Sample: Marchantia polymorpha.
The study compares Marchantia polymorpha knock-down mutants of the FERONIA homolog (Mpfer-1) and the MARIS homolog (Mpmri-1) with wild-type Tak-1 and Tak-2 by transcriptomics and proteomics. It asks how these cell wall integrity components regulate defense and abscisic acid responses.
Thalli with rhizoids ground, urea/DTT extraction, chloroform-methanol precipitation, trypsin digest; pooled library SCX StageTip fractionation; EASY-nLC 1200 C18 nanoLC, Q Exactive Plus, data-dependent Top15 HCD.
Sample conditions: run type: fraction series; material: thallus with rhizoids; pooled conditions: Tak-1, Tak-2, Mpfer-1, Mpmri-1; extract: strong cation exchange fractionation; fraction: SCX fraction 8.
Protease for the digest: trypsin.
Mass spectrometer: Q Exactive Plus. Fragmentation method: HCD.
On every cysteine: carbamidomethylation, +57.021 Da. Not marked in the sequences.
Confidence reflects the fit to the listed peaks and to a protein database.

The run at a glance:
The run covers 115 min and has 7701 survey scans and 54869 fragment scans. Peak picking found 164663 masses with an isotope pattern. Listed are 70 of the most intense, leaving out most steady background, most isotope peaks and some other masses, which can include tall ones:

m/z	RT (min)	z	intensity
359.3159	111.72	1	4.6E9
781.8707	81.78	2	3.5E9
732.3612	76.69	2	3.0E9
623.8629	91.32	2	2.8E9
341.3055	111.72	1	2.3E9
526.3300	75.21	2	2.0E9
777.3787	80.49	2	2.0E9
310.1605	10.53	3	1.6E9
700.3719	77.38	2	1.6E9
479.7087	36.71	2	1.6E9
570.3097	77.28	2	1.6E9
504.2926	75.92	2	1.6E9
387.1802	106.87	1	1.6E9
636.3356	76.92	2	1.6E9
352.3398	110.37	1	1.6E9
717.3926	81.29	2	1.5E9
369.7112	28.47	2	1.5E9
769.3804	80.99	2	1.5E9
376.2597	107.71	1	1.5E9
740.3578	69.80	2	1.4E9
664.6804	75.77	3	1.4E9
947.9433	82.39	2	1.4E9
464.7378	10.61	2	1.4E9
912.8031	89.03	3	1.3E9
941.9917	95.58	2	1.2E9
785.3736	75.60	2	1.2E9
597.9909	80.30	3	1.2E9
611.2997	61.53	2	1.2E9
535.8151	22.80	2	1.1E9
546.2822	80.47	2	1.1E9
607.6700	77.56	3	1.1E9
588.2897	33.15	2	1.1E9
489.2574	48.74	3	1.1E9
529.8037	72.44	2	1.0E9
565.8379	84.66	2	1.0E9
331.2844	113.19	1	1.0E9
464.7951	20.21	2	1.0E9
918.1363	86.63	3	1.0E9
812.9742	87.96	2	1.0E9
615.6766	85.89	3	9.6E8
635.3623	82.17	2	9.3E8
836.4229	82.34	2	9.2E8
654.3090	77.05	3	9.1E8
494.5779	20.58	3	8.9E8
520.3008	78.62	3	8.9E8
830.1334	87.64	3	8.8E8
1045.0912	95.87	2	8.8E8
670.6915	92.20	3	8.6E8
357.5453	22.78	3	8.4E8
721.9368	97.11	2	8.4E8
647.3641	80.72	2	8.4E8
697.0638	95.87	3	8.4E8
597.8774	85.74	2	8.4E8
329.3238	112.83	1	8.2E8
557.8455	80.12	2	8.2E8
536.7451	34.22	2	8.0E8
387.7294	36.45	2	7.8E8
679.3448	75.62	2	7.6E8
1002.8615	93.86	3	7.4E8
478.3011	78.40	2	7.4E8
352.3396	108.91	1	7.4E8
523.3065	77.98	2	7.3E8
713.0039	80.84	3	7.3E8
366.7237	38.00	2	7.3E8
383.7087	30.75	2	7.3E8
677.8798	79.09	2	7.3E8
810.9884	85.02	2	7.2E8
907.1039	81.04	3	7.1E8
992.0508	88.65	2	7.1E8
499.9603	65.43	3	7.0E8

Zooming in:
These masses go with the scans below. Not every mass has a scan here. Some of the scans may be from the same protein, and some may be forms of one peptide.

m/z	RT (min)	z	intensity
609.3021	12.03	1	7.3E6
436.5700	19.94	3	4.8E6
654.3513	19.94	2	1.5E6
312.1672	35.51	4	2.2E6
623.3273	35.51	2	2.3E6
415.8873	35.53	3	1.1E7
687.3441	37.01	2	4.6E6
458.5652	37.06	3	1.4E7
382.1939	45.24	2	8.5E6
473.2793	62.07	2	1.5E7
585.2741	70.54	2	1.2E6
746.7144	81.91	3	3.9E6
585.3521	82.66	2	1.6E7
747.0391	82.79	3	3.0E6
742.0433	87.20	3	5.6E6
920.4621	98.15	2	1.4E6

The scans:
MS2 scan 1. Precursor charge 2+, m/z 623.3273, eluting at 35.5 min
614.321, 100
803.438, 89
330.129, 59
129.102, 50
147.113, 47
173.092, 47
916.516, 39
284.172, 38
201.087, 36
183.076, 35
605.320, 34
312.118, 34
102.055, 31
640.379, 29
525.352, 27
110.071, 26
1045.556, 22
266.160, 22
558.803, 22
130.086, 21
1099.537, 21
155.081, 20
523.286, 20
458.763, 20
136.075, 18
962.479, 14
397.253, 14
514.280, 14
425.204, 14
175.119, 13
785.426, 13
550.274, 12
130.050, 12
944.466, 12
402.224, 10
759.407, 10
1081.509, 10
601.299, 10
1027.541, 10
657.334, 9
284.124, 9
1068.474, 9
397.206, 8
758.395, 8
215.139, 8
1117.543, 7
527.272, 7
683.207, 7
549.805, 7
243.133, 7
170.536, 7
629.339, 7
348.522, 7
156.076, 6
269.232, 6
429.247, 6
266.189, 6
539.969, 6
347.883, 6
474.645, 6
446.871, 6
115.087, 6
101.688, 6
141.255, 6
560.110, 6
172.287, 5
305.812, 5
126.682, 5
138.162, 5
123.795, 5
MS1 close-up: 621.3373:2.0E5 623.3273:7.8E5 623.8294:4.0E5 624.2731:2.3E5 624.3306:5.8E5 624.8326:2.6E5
Proposed sequence: EAELYDKLHK
Posterior probability: 99%
Source protein: Flavin-containing monooxygenase (MARPO_0122s0026, A0A2R6W9R8)
Matched peaks:
a_1	102.055
imm(H)	110.071
y_1-H2O	129.102
y_1-NH3	130.086
imm(Y)	136.075
y_1	147.113
a_2	173.092
b_2-H2O	183.076
b_2	201.087
EL-CO internal	215.139
EL internal	243.133
y_2-H2O	266.160
y_2	284.172
b_3-H2O	312.118
b_3	330.129
y_3	397.253
y_6^2	402.224
b_7^2	425.204
y_7^2	458.763
y_8-H2O^2	514.280
y_8^2	523.286
y_4	525.352
y_9-H2O^2	549.805
b_9^2	550.274
y_9^2	558.803
prec-H2O^2	614.321
y_5	640.379
y_6-H2O	785.426
y_6	803.438
y_7	916.516
b_8-H2O	944.466
b_8	962.479
y_8-H2O	1027.541
y_8	1045.556
b_9	1099.537

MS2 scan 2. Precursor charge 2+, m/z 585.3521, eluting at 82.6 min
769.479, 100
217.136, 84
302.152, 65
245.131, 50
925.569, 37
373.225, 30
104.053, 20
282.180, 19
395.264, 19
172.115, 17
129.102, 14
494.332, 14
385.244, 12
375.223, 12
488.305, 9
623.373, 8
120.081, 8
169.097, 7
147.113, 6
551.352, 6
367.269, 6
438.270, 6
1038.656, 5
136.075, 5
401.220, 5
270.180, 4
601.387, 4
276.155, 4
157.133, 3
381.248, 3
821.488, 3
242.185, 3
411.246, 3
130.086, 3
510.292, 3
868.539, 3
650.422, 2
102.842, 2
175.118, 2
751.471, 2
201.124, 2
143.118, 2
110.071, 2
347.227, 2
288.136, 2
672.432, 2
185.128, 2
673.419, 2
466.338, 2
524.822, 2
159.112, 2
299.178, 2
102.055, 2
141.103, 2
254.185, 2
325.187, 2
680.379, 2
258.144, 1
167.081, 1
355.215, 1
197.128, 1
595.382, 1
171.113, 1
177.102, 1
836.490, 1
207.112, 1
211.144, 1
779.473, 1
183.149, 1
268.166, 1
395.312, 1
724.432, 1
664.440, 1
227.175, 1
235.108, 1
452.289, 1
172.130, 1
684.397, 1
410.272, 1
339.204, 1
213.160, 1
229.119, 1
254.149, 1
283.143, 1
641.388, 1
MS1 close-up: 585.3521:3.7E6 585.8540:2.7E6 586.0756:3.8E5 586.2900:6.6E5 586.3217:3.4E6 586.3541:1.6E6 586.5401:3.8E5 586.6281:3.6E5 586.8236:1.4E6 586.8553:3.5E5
Proposed sequence: MLGVPAIIVEK
Posterior probability: 99%
Source protein: Flavin-containing monooxygenase (MARPO_0122s0026, A0A2R6W9R8)
Matched peaks:
imm(E)	102.055
imm(M)	104.053
y_1-H2O	129.102
y_1-NH3	130.086
PA-CO internal	141.103
LG-CO internal	143.118
y_1	147.113
AI-CO internal	157.133
PA internal	169.097
LG internal	171.113
AI internal	185.128
VP internal	197.128
VE-CO internal	201.124
IV internal	213.160
a_2	217.136
II internal	227.175
VE internal	229.119
b_2	245.131
GVP internal	254.149
y_2-H2O	258.144
VPA internal	268.166
LGV internal	270.180
y_2	276.155
PAI internal	282.180
b_3	302.152
GVPA internal	325.187
a_4	373.225
y_3	375.223
VPAI internal	381.248
y_7^2	385.244
PAII internal	395.264
b_4	401.220
y_4	488.305
PAIIV internal	494.332
y_5	601.387
PAIIVE internal	623.373
y_6	672.432
y_7-H2O	751.471
y_7	769.479
y_9	925.569
y_10	1038.656

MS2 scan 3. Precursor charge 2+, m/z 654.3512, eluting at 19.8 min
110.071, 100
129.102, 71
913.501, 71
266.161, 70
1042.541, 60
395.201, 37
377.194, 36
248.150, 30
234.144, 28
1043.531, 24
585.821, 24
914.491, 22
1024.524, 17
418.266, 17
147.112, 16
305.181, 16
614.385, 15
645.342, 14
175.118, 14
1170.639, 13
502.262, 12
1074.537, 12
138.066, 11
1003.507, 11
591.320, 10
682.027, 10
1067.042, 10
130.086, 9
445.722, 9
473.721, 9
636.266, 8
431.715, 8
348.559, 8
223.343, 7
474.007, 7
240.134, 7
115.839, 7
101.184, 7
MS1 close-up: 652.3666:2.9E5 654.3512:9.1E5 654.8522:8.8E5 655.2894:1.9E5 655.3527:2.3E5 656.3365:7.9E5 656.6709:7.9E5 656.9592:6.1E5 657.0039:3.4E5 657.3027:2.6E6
Proposed sequence: HKEPDSPVLASK
Posterior probability: 99%
Source protein: Flavin-containing monooxygenase (MARPO_0122s0026, A0A2R6W9R8)
Matched peaks:
imm(H)	110.071
y_1-H2O	129.102
y_1-NH3	130.086
y_1	147.112
y_2	234.144
b_2-H2O	248.150
b_2	266.161
y_3	305.181
b_3-H2O	377.194
b_3	395.201
y_4	418.266
b_8^2	445.722
b_9^2	502.262
y_11^2	585.821
y_6	614.385
prec-H2O^2	645.342
y_9	913.501
b_9	1003.507
y_10-H2O	1024.524
y_10	1042.541
y_11	1170.639

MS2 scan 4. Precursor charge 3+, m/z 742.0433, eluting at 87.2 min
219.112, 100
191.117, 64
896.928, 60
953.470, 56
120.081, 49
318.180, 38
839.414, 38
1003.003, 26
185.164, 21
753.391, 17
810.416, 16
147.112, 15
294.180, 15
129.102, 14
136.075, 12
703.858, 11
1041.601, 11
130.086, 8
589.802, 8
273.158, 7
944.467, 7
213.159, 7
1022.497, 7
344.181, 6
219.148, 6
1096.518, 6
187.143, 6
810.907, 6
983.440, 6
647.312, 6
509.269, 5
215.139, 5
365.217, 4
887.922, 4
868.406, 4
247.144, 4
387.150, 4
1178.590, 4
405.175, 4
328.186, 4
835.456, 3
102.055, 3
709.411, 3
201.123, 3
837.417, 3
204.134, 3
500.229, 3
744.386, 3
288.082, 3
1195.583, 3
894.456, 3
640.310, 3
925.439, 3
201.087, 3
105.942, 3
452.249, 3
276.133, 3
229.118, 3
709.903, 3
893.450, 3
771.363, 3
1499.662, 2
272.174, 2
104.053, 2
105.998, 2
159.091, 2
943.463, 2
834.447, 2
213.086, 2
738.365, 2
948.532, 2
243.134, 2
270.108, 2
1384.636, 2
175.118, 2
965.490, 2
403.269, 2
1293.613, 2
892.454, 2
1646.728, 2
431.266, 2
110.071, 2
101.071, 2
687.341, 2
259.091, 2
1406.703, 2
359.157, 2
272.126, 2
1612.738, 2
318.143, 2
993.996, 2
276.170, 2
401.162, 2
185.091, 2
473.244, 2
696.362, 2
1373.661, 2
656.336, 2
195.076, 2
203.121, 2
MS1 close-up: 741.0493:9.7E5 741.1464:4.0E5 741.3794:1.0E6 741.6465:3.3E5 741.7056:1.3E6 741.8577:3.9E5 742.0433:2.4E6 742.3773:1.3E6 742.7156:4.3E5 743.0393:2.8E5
Proposed sequence: AFVIDGDVIDRPN[Deamidated]GLMGSAFK as its M+1 isotope
Posterior probability: 90%
Source protein: Flavin-containing monooxygenase (MARPO_0122s0026, A0A2R6W9R8)
Matched peaks:
imm(M)	104.053
imm(F)	120.081
y_1-H2O	129.102
y_1-NH3	130.086
y_1	147.112
PN[Deamidated]-CO internal	185.091
VI-CO internal	185.164
a_2	191.117
ID-CO internal	201.123
PN[Deamidated] internal	213.086
VI internal	213.159
b_2	219.112
FV-CO internal	219.148
ID internal	229.118
FV internal	247.144
PN[Deamidated]G internal	270.108
GDV internal	272.126
y_2-H2O	276.170
DGD internal	288.082
y_2	294.180
b_3	318.180
VID internal	328.186
y_3	365.217
DGDV internal	387.150
IDGD internal	401.162
a_4	403.269
b_4	431.266
y_4	452.249
y_5	509.269
y_11^2	589.802
y_6	640.310
y_12^2	647.312
y_13^2	703.858
y_14-H2O^2	744.386
y_7	753.391
y_8	810.416
y_15^2	810.907
y_16^2	839.414
y_17-H2O^2	887.922
y_17^2	896.928
y_9	925.439
y_18-H2O^2	944.467
y_18^2	953.470
y_19-H2O^2	993.996
y_19^2	1003.003
y_10	1022.497
y_11	1178.590
y_12	1293.613
y_13	1406.703

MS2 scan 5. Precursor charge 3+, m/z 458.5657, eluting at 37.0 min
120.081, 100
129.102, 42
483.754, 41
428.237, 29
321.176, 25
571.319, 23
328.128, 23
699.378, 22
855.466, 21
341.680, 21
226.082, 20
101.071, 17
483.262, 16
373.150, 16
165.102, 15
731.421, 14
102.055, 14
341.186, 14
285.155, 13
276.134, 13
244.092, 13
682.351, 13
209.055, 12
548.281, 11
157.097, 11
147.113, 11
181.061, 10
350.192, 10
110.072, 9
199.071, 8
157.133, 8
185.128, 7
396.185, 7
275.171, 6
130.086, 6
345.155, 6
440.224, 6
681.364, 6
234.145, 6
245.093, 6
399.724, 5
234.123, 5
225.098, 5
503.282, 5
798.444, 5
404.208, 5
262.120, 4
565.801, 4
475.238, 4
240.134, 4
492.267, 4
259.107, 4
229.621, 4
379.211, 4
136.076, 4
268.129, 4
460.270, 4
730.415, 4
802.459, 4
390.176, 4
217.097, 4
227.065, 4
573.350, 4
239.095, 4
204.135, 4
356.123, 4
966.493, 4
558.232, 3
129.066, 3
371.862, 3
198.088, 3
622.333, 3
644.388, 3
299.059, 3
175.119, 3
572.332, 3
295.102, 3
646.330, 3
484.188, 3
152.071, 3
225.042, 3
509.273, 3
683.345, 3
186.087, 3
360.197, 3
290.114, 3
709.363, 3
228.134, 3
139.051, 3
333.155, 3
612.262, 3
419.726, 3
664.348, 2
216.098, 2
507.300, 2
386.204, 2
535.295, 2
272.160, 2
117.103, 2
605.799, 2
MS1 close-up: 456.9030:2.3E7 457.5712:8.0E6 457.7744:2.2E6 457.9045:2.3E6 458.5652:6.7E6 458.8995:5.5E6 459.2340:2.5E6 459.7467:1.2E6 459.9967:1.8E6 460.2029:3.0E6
Proposed sequence: ENFQGVQIHSSK
Posterior probability: 99%
Source protein: Flavin-containing monooxygenase (MARPO_0122s0026, A0A2R6W9R8)
Matched peaks:
imm(Q)	101.071
a_1	102.055
imm(H)	110.072
imm(F)	120.081
y_1-H2O	129.102
y_1-NH3	130.086
y_1	147.113
GV internal	157.097
QG internal	186.087
a_2	216.098
HS internal	225.098
b_2-H2O	226.082
b_2-NH3	227.065
VQ internal	228.134
y_4^2	229.621
NF-CO internal	234.123
y_2	234.145
b_2	244.092
NF internal	262.120
FQ internal	276.134
QGV internal	285.155
y_3	321.176
FQG internal	333.155
y_6-H2O^2	341.186
y_6-NH3^2	341.680
y_6^2	350.192
b_3-H2O	373.150
QIH internal	379.211
NFQ internal	390.176
y_7^2	399.724
y_8-NH3^2	419.726
y_8^2	428.237
y_4-H2O	440.224
y_9-H2O^2	483.262
y_9-NH3^2	483.754
y_9^2	492.267
b_5-H2O	558.232
y_10^2	565.801
y_5	571.319
y_6-H2O	681.364
y_6-NH3	682.351
y_6	699.378
y_7	798.444
y_8	855.466
y_9-NH3	966.493

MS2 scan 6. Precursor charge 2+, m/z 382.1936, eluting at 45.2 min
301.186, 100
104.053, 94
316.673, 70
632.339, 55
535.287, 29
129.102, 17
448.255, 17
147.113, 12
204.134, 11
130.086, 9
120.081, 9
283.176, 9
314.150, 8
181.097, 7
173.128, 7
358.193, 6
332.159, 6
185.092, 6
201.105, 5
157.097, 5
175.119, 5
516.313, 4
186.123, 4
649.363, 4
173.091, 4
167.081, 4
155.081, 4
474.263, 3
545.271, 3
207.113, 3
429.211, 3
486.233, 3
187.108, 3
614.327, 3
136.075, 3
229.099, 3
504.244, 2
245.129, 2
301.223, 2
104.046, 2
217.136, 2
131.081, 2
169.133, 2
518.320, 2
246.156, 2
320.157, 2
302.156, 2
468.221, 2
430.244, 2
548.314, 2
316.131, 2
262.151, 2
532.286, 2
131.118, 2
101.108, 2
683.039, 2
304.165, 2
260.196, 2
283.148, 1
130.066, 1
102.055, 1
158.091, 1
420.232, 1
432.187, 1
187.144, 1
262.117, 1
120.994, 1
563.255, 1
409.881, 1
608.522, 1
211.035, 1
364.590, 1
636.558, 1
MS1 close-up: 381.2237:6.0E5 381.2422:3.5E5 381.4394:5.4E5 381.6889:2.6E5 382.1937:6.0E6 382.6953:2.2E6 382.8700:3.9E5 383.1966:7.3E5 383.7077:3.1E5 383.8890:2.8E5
Proposed sequence: MPSFPGK
Posterior probability: 99%
Source protein: Flavin-containing monooxygenase (MARPO_0122s0026, A0A2R6W9R8)
Matched peaks:
imm(K)	101.108
imm(M)	104.053
imm(F)	120.081
y_1-H2O	129.102
y_1-NH3	130.086
y_1	147.113
PG internal	155.081
PS-CO internal	157.097
PS-H2O internal	167.081
PS internal	185.092
y_2-H2O	186.123
y_2-NH3	187.108
a_2	201.105
y_2	204.134
b_2	229.099
FP internal	245.129
y_3-H2O	283.176
y_3	301.186
PSF-H2O internal	314.150
b_3	316.131
y_6^2	316.673
PSF internal	332.159
PSFP internal	429.211
y_4-H2O	430.244
y_4	448.255
PSFPG internal	486.233
y_5	535.287
y_6-H2O	614.327
y_6	632.339

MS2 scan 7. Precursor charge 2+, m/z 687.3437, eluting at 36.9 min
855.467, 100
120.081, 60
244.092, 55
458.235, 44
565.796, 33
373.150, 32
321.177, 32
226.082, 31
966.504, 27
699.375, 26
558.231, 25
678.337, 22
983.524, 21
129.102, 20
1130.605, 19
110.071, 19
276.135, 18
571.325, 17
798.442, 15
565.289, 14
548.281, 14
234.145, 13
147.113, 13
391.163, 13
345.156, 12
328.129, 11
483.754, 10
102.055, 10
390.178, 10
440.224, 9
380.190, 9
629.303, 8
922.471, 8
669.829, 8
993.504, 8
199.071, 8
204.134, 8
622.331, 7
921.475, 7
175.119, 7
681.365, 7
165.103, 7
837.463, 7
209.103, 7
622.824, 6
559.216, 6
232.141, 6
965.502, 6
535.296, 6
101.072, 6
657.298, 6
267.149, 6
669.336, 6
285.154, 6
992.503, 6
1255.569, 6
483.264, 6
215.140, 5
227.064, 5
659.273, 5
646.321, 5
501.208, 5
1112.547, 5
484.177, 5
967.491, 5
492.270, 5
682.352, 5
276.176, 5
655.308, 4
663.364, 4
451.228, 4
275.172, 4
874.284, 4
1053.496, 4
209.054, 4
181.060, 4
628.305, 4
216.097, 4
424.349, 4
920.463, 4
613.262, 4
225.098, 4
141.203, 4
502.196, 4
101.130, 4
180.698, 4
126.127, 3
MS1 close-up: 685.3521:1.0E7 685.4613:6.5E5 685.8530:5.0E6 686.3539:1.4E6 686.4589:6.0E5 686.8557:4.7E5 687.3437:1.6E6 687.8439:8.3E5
Same neutral mass as scan 5, in a different charge state and at about the same time. Recurring here: scan 5's y_2, y_3, y_5, y_6, y_7, y_8, y_9^2 and y_10^2.
Proposed sequence: ENFQGVQIHSSK
Posterior probability: 99%
Source protein: Flavin-containing monooxygenase (MARPO_0122s0026, A0A2R6W9R8)
Matched peaks:
imm(Q)	101.072
a_1	102.055
imm(H)	110.071
imm(F)	120.081
y_1-H2O	129.102
y_1	147.113
a_2	216.097
HS internal	225.098
b_2-H2O	226.082
b_2-NH3	227.064
y_2	234.145
b_2	244.092
FQ internal	276.135
QGV internal	285.154
y_3	321.177
b_3-H2O	373.150
NFQ internal	390.178
b_3	391.163
y_4-H2O	440.224
y_4	458.235
y_9-H2O^2	483.264
y_9-NH3^2	483.754
y_9^2	492.270
b_4-H2O	501.208
b_4-NH3	502.196
b_5-H2O	558.231
b_5-NH3	559.216
y_10^2	565.796
y_5	571.325
y_11^2	622.824
b_6-H2O	657.298
prec-H2O^2	678.337
y_6-H2O	681.365
y_6-NH3	682.352
y_6	699.375
y_7	798.442
y_8-H2O	837.463
y_8	855.467
y_9-H2O	965.502
y_9-NH3	966.504
y_9	983.524
b_9	1053.496
y_10	1130.605

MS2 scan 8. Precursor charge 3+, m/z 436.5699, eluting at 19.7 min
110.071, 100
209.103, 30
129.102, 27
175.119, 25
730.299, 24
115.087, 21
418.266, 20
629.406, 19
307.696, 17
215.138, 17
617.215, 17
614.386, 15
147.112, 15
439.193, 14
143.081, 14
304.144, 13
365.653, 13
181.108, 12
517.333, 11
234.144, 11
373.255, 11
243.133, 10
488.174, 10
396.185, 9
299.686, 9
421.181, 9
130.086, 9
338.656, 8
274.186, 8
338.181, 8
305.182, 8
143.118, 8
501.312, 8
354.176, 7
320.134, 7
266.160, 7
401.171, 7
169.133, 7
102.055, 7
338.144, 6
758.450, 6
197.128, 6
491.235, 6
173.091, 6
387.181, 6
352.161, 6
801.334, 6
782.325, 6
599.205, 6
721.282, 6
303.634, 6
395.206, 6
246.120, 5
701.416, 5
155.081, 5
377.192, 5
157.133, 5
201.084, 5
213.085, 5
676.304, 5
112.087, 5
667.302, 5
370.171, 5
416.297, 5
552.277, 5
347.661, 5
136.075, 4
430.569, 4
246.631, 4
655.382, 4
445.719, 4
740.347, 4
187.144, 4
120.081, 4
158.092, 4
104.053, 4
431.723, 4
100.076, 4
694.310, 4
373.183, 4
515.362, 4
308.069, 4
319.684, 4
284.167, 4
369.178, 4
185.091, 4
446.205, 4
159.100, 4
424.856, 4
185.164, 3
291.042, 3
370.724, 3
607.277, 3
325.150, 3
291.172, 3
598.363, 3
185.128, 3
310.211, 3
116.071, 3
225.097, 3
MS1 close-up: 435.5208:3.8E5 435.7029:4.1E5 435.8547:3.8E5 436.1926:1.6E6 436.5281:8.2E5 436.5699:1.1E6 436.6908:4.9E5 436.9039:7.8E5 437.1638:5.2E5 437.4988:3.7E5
Same neutral mass as scan 3, in a different charge state and at about the same time. Recurring here: scan 3's b_2, b_3, b_8^2, y_1, y_2, y_3, y_4 and y_6.
Proposed sequence: HKEPDSPVLASK
Posterior probability: 99%
Source protein: Flavin-containing monooxygenase (MARPO_0122s0026, A0A2R6W9R8)
Matched peaks:
imm(E)	102.055
imm(H)	110.071
y_1-H2O	129.102
y_1-NH3	130.086
y_1	147.112
y_2	234.144
b_4^2	246.631
b_2	266.160
b_5^2	304.144
y_3	305.182
y_6^2	307.696
PVL internal	310.211
b_6-H2O^2	338.656
b_6^2	347.661
b_3-H2O	377.192
b_7-H2O^2	387.181
b_3	395.206
b_7^2	396.185
y_4	418.266
prec-H2O^3	430.569
b_8^2	445.719
y_5	517.333
b_5	607.277
y_6	614.386
b_6-H2O	676.304
b_6	694.310
y_7	701.416

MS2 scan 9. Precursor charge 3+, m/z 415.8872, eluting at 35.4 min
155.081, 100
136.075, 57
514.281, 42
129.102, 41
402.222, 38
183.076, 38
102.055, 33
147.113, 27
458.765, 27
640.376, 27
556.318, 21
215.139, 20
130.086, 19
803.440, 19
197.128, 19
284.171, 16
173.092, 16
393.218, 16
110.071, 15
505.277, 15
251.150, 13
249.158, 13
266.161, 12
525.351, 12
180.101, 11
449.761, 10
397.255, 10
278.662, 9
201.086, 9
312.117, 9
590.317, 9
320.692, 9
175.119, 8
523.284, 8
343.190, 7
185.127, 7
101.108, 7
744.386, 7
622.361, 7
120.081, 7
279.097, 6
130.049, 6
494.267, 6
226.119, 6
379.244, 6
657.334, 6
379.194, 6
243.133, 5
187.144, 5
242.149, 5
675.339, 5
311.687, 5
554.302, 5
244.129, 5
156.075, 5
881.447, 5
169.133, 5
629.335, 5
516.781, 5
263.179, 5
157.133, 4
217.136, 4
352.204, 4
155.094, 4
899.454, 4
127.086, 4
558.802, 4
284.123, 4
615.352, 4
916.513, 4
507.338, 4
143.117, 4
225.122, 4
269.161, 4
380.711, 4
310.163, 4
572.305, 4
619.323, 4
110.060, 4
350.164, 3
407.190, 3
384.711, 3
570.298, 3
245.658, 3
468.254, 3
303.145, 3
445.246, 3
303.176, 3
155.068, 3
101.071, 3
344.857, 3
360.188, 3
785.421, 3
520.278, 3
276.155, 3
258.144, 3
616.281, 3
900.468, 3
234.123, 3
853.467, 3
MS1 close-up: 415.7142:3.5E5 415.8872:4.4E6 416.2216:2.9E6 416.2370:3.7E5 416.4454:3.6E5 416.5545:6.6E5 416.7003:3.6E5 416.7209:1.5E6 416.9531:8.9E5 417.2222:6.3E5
Same neutral mass as scan 1, in a different charge state and at about the same time. Shared peaks include that scan's y_3, y_4, y_5, y_6, y_6^2, y_7^2, y_8^2 and y_9^2.
Proposed sequence: EAELYDKLHK
Posterior probability: 99%
Source protein: Flavin-containing monooxygenase (MARPO_0122s0026, A0A2R6W9R8)
Matched peaks:
imm(K)	101.108
a_1	102.055
imm(H)	110.071
y_1-H2O	129.102
y_1-NH3	130.086
imm(Y)	136.075
y_1	147.113
a_2	173.092
b_2-H2O	183.076
b_2	201.086
EL-CO internal	215.139
EL-H2O internal	225.122
EL internal	243.133
DK internal	244.129
LH internal	251.150
y_4^2	263.179
y_2-H2O	266.161
YD internal	279.097
y_2	284.171
y_5-H2O^2	311.687
b_3-H2O	312.117
y_5^2	320.692
y_3-H2O	379.244
y_6-H2O^2	393.218
y_3	397.255
y_6^2	402.222
YDK internal	407.190
y_7-H2O^2	449.761
y_7^2	458.765
DKLH internal	494.267
y_4-H2O	507.338
y_8-H2O^2	514.281
LYDK internal	520.278
y_8^2	523.284
y_4	525.351
y_9^2	558.802
y_5-H2O	622.361
y_5	640.376
y_6-H2O	785.421
y_6	803.440

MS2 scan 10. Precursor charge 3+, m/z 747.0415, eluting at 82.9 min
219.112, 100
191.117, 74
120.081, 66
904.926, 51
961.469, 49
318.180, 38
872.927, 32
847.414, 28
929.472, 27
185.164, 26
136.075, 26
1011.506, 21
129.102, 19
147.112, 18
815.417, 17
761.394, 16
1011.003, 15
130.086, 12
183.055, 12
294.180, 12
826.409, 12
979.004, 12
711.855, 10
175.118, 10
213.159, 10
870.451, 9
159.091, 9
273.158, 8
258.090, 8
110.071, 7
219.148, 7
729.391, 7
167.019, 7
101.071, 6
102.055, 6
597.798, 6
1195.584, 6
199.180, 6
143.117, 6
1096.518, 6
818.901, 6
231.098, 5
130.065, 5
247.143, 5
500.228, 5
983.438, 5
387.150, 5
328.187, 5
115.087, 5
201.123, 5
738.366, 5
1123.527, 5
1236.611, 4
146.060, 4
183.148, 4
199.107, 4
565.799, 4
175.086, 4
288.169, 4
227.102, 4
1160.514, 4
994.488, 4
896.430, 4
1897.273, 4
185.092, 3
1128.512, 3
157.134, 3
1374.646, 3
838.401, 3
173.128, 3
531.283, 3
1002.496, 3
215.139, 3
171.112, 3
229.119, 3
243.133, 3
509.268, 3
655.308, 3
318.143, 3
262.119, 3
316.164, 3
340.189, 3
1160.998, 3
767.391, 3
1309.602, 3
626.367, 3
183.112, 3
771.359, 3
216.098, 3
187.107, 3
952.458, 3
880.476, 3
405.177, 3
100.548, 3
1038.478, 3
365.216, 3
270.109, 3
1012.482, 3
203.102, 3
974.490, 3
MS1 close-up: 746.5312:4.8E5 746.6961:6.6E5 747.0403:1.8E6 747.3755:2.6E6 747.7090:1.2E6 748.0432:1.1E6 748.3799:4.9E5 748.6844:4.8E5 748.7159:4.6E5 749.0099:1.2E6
Proposed sequence: AFVIDGDVIDRPN[Deamidated]GLM[Oxidation]GSAFK
Posterior probability: 98%
Source protein: Flavin-containing monooxygenase (MARPO_0122s0026, A0A2R6W9R8)
Matched peaks:
imm(F)	120.081
y_1-H2O	129.102
y_1-NH3	130.086
GL-CO internal	143.117
y_1	147.112
GL internal	171.112
y_3^2	183.112
VI-CO internal	185.164
a_2	191.117
ID-CO internal	201.123
VI internal	213.159
GSA internal	216.098
b_2	219.112
FV-CO internal	219.148
ID internal	229.119
FV internal	247.143
PN[Deamidated]G internal	270.109
y_2	294.180
b_3	318.180
VID internal	328.187
y_3	365.216
DGDV internal	387.150
LM[Oxidation]GS internal	405.177
y_5	509.268
y_11-CH4SO^2	565.799
y_11^2	597.798
y_12^2	655.308
y_13^2	711.855
y_14-CH4SO^2	729.391
y_14^2	761.394
y_16-CH4SO^2	815.417
y_15^2	818.901
y_8	826.409
y_16-H2O^2	838.401
y_16^2	847.414
y_17-CH4SO^2	872.927
y_17^2	904.926
y_18-CH4SO^2	929.472
y_18-H2O^2	952.458
y_18^2	961.469
y_10-CH4SO	974.490
y_19-CH4SO^2	979.004
y_19-NH3^2	1002.496
y_19^2	1011.003
y_19^2 13C	1011.506
y_10	1038.478
y_12	1309.602

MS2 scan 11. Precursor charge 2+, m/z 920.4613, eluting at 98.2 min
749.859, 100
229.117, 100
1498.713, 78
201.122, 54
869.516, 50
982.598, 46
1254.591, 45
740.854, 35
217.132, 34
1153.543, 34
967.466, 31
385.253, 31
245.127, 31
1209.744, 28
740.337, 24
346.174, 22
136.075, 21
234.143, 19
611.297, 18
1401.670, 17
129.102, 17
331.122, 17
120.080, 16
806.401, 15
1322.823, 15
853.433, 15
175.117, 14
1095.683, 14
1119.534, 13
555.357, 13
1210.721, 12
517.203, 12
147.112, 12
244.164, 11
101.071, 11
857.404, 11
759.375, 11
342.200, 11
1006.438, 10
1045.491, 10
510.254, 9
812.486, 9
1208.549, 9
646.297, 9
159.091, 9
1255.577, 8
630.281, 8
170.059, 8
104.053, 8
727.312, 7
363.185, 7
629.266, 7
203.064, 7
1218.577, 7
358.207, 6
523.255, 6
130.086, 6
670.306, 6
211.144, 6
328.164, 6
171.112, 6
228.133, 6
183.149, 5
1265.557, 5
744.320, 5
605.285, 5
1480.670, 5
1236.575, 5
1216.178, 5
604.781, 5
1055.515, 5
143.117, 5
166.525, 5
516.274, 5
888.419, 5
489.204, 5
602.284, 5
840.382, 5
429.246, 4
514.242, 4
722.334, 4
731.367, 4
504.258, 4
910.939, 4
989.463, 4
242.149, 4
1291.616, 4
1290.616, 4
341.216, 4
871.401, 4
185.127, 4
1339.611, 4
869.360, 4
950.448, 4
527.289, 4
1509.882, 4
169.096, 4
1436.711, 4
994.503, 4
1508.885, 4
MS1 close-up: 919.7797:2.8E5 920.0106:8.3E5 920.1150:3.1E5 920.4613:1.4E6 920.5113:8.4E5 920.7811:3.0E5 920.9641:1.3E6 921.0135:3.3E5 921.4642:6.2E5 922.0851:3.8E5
Proposed sequence: DLLPFTWNIETFESK
Posterior probability: 99%
Source protein: Flavin-containing monooxygenase (MARPO_0122s0026, A0A2R6W9R8)
Matched peaks:
imm(F)	120.080
y_1-H2O	129.102
y_1-NH3	130.086
y_1	147.112
imm(W)	159.091
LP-CO internal	183.149
a_2	201.122
LP internal	211.144
PF-CO internal	217.132
NI internal	228.133
b_2	229.117
y_2	234.143
PF internal	245.127
PFT-H2O internal	328.164
b_3	342.200
PFT internal	346.174
LPF internal	358.207
y_3	363.185
y_4	510.254
y_5	611.297
PFTWN internal	646.297
y_6-H2O	722.334
y_6	740.337
y_12-H2O^2	740.854
y_12^2	749.859
PFTWNI internal	759.375
y_13^2	806.401
y_8-NH3	950.448
y_8	967.466
y_9	1153.543
y_10-H2O	1236.575
y_10	1254.591
y_11	1401.670
y_12	1498.713

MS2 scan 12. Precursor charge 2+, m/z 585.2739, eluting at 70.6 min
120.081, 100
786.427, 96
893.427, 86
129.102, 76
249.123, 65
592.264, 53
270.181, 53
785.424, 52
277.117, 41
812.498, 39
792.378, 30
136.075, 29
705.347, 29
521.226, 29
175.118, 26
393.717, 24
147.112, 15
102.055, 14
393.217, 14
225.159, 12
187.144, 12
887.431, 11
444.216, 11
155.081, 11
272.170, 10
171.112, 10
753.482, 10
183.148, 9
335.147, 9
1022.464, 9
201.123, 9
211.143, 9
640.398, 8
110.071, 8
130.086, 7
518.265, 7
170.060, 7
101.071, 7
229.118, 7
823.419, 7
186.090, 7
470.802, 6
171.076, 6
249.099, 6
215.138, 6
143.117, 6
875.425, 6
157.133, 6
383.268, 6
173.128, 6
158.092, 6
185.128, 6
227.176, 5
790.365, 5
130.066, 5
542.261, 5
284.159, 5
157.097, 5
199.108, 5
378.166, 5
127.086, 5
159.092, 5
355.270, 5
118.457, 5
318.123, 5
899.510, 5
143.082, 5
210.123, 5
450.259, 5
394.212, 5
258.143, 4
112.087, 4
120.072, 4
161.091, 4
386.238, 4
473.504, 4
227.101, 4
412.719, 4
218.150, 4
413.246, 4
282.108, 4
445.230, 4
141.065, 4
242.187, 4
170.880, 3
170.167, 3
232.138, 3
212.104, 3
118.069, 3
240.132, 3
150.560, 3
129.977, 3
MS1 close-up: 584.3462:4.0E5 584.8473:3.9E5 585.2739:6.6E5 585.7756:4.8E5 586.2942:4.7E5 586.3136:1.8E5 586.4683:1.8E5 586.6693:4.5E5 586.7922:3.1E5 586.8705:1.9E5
Proposed sequence: FETSLAWCR
Posterior probability: 99%
Source protein: Flavin-containing monooxygenase (MARPO_0122s0026, A0A2R6W9R8)
Matched peaks:
imm(E)	102.055
imm(R-NH3)	112.087
imm(F)	120.081
y_1-NH3	158.092
imm(W)	159.092
y_1	175.118
a_2	249.123
b_2	277.117
y_2-NH3	318.123
y_2	335.147
b_3	378.166
y_3	521.226
y_4	592.264
y_5	705.347
y_6	792.378
y_7	893.427
y_8	1022.464

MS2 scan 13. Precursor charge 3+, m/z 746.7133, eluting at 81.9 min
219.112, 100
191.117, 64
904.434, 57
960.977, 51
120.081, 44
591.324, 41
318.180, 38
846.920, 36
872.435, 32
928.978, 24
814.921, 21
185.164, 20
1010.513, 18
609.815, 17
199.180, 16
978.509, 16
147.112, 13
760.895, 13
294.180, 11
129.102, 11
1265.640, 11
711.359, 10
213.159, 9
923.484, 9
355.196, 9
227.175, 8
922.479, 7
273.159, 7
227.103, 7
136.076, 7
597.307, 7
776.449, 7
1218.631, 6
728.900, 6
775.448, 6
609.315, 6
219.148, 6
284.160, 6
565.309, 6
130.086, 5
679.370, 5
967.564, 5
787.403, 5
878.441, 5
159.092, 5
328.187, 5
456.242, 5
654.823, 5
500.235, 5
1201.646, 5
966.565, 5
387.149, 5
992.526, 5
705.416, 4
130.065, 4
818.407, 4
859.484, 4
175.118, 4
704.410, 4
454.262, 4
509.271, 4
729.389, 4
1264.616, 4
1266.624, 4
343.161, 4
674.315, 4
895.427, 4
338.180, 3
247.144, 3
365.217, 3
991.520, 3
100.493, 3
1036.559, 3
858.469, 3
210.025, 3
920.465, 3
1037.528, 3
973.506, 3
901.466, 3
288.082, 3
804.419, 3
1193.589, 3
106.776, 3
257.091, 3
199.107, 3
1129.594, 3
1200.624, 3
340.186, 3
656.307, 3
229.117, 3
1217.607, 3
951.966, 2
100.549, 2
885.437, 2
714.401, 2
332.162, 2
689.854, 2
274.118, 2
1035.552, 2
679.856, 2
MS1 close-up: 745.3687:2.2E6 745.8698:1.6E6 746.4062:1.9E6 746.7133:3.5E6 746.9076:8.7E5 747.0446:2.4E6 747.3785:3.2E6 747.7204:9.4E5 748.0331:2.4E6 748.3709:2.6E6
Relative to scan 10, this peptide measures about 0.98 Da lighter. The peaks in common include that scan's b_2, b_3, y_1, y_2, y_3 and y_5. Shifted by that mass, divided by the ion's charge: scan 10's y_11^2 to 597.307, y_12^2 to 654.823, y_13^2 to 711.359, y_14^2 to 760.895, y_15^2 to 818.407.
Proposed sequence: AFVIDGDVIDRPNGLM[Oxidation]GSAFK
Posterior probability: 99%
Source protein: Flavin-containing monooxygenase (MARPO_0122s0026, A0A2R6W9R8)
Matched peaks:
imm(F)	120.081
y_1-H2O	129.102
y_1-NH3	130.086
y_1	147.112
VI-CO internal	185.164
a_2	191.117
VI internal	213.159
b_2	219.112
FV-CO internal	219.148
ID internal	229.117
FV internal	247.144
DGD internal	288.082
y_2	294.180
b_3	318.180
VID internal	328.187
y_3	365.217
DGDV internal	387.149
y_5	509.271
y_11-CH4SO^2	565.309
y_11^2	597.307
y_12^2	654.823
y_6	656.307
y_13^2	711.359
y_14-CH4SO^2	728.900
y_14^2	760.895
y_16-CH4SO^2	814.921
y_15^2	818.407
y_16^2	846.920
y_17-CH4SO^2	872.435
y_17-H2O^2	895.427
y_17^2	904.434
y_18-CH4SO^2	928.978
y_18-H2O^2	951.966
y_18^2	960.977
y_10-CH4SO	973.506
y_19-CH4SO^2	978.509
y_19^2	1010.513

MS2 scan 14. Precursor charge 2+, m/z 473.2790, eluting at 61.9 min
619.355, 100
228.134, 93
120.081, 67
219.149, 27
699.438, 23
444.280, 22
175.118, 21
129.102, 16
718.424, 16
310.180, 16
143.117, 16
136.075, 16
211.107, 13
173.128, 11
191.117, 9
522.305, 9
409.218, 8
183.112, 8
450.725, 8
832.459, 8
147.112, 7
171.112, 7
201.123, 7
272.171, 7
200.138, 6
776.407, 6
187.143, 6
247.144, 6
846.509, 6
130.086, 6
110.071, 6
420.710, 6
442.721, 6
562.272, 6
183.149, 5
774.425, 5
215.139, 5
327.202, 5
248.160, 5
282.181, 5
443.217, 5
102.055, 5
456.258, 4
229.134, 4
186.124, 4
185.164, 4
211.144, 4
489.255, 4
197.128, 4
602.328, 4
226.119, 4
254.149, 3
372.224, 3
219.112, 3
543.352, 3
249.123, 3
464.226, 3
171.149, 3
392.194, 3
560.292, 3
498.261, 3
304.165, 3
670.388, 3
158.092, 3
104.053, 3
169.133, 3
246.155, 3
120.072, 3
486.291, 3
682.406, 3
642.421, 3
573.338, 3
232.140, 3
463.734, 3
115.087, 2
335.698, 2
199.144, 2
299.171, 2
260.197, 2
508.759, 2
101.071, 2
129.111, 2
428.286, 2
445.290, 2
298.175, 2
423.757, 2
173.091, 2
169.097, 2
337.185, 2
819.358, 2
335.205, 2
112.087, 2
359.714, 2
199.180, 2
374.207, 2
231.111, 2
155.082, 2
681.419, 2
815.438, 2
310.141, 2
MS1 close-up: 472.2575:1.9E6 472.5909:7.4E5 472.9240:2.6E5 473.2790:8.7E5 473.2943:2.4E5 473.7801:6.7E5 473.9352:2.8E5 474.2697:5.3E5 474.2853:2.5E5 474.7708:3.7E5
Proposed sequence: LNVPIYAR
Posterior probability: 99%
Source protein: Flavin-containing monooxygenase (MARPO_0122s0026, A0A2R6W9R8)
Matched peaks:
imm(R-NH3)	112.087
imm(R)	129.111
imm(Y)	136.075
y_1-NH3	158.092
VP-CO internal	169.133
y_1	175.118
PI-CO internal	183.149
VP internal	197.128
a_2	200.138
b_2-NH3	211.107
PI internal	211.144
b_2	228.134
y_2	246.155
y_5^2	310.180
b_3	327.202
y_6^2	359.714
PIY internal	374.207
y_3-NH3	392.194
y_3	409.218
y_4	522.305
y_5-NH3	602.328
y_5	619.355
y_6	718.424
y_7-NH3	815.438
y_7	832.459

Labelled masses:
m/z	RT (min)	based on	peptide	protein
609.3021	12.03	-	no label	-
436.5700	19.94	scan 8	HKEPDSPVLASK	Flavin-containing monooxygenase (A0A2R6W9R8)
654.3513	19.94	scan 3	HKEPDSPVLASK	Flavin-containing monooxygenase (A0A2R6W9R8)
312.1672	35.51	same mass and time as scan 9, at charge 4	EAELYDKLHK	Flavin-containing monooxygenase (A0A2R6W9R8)
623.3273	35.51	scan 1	EAELYDKLHK	Flavin-containing monooxygenase (A0A2R6W9R8)
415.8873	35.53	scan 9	EAELYDKLHK	Flavin-containing monooxygenase (A0A2R6W9R8)
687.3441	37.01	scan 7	ENFQGVQIHSSK	Flavin-containing monooxygenase (A0A2R6W9R8)
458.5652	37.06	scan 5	ENFQGVQIHSSK	Flavin-containing monooxygenase (A0A2R6W9R8)
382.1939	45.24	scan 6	MPSFPGK	Flavin-containing monooxygenase (A0A2R6W9R8)
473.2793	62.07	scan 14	LNVPIYAR	Flavin-containing monooxygenase (A0A2R6W9R8)
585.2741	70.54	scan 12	FETSLAWCR	Flavin-containing monooxygenase (A0A2R6W9R8)
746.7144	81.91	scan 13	AFVIDGDVIDRPNGLM[Oxidation]GSAFK	Flavin-containing monooxygenase (A0A2R6W9R8)
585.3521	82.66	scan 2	MLGVPAIIVEK	Flavin-containing monooxygenase (A0A2R6W9R8)
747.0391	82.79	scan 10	AFVIDGDVIDRPN[Deamidated]GLM[Oxidation]GSAFK	Flavin-containing monooxygenase (A0A2R6W9R8)
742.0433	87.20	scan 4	AFVIDGDVIDRPN[Deamidated]GLMGSAFK as its M+1 isotope	Flavin-containing monooxygenase (A0A2R6W9R8)
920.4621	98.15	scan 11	DLLPFTWNIETFESK	Flavin-containing monooxygenase (A0A2R6W9R8)

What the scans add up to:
- Scans 1, 2, 3, 4, 5, 6, 7, 8, 9, 10, 11, 12, 13 and 14: 9 peptides of Flavin-containing monooxygenase (MARPO_0122s0026, A0A2R6W9R8). These scans cover residues 44-58, 76-105, 188-198, 309-327, 417-424, 429-438 and 603-614 of its 622 residues.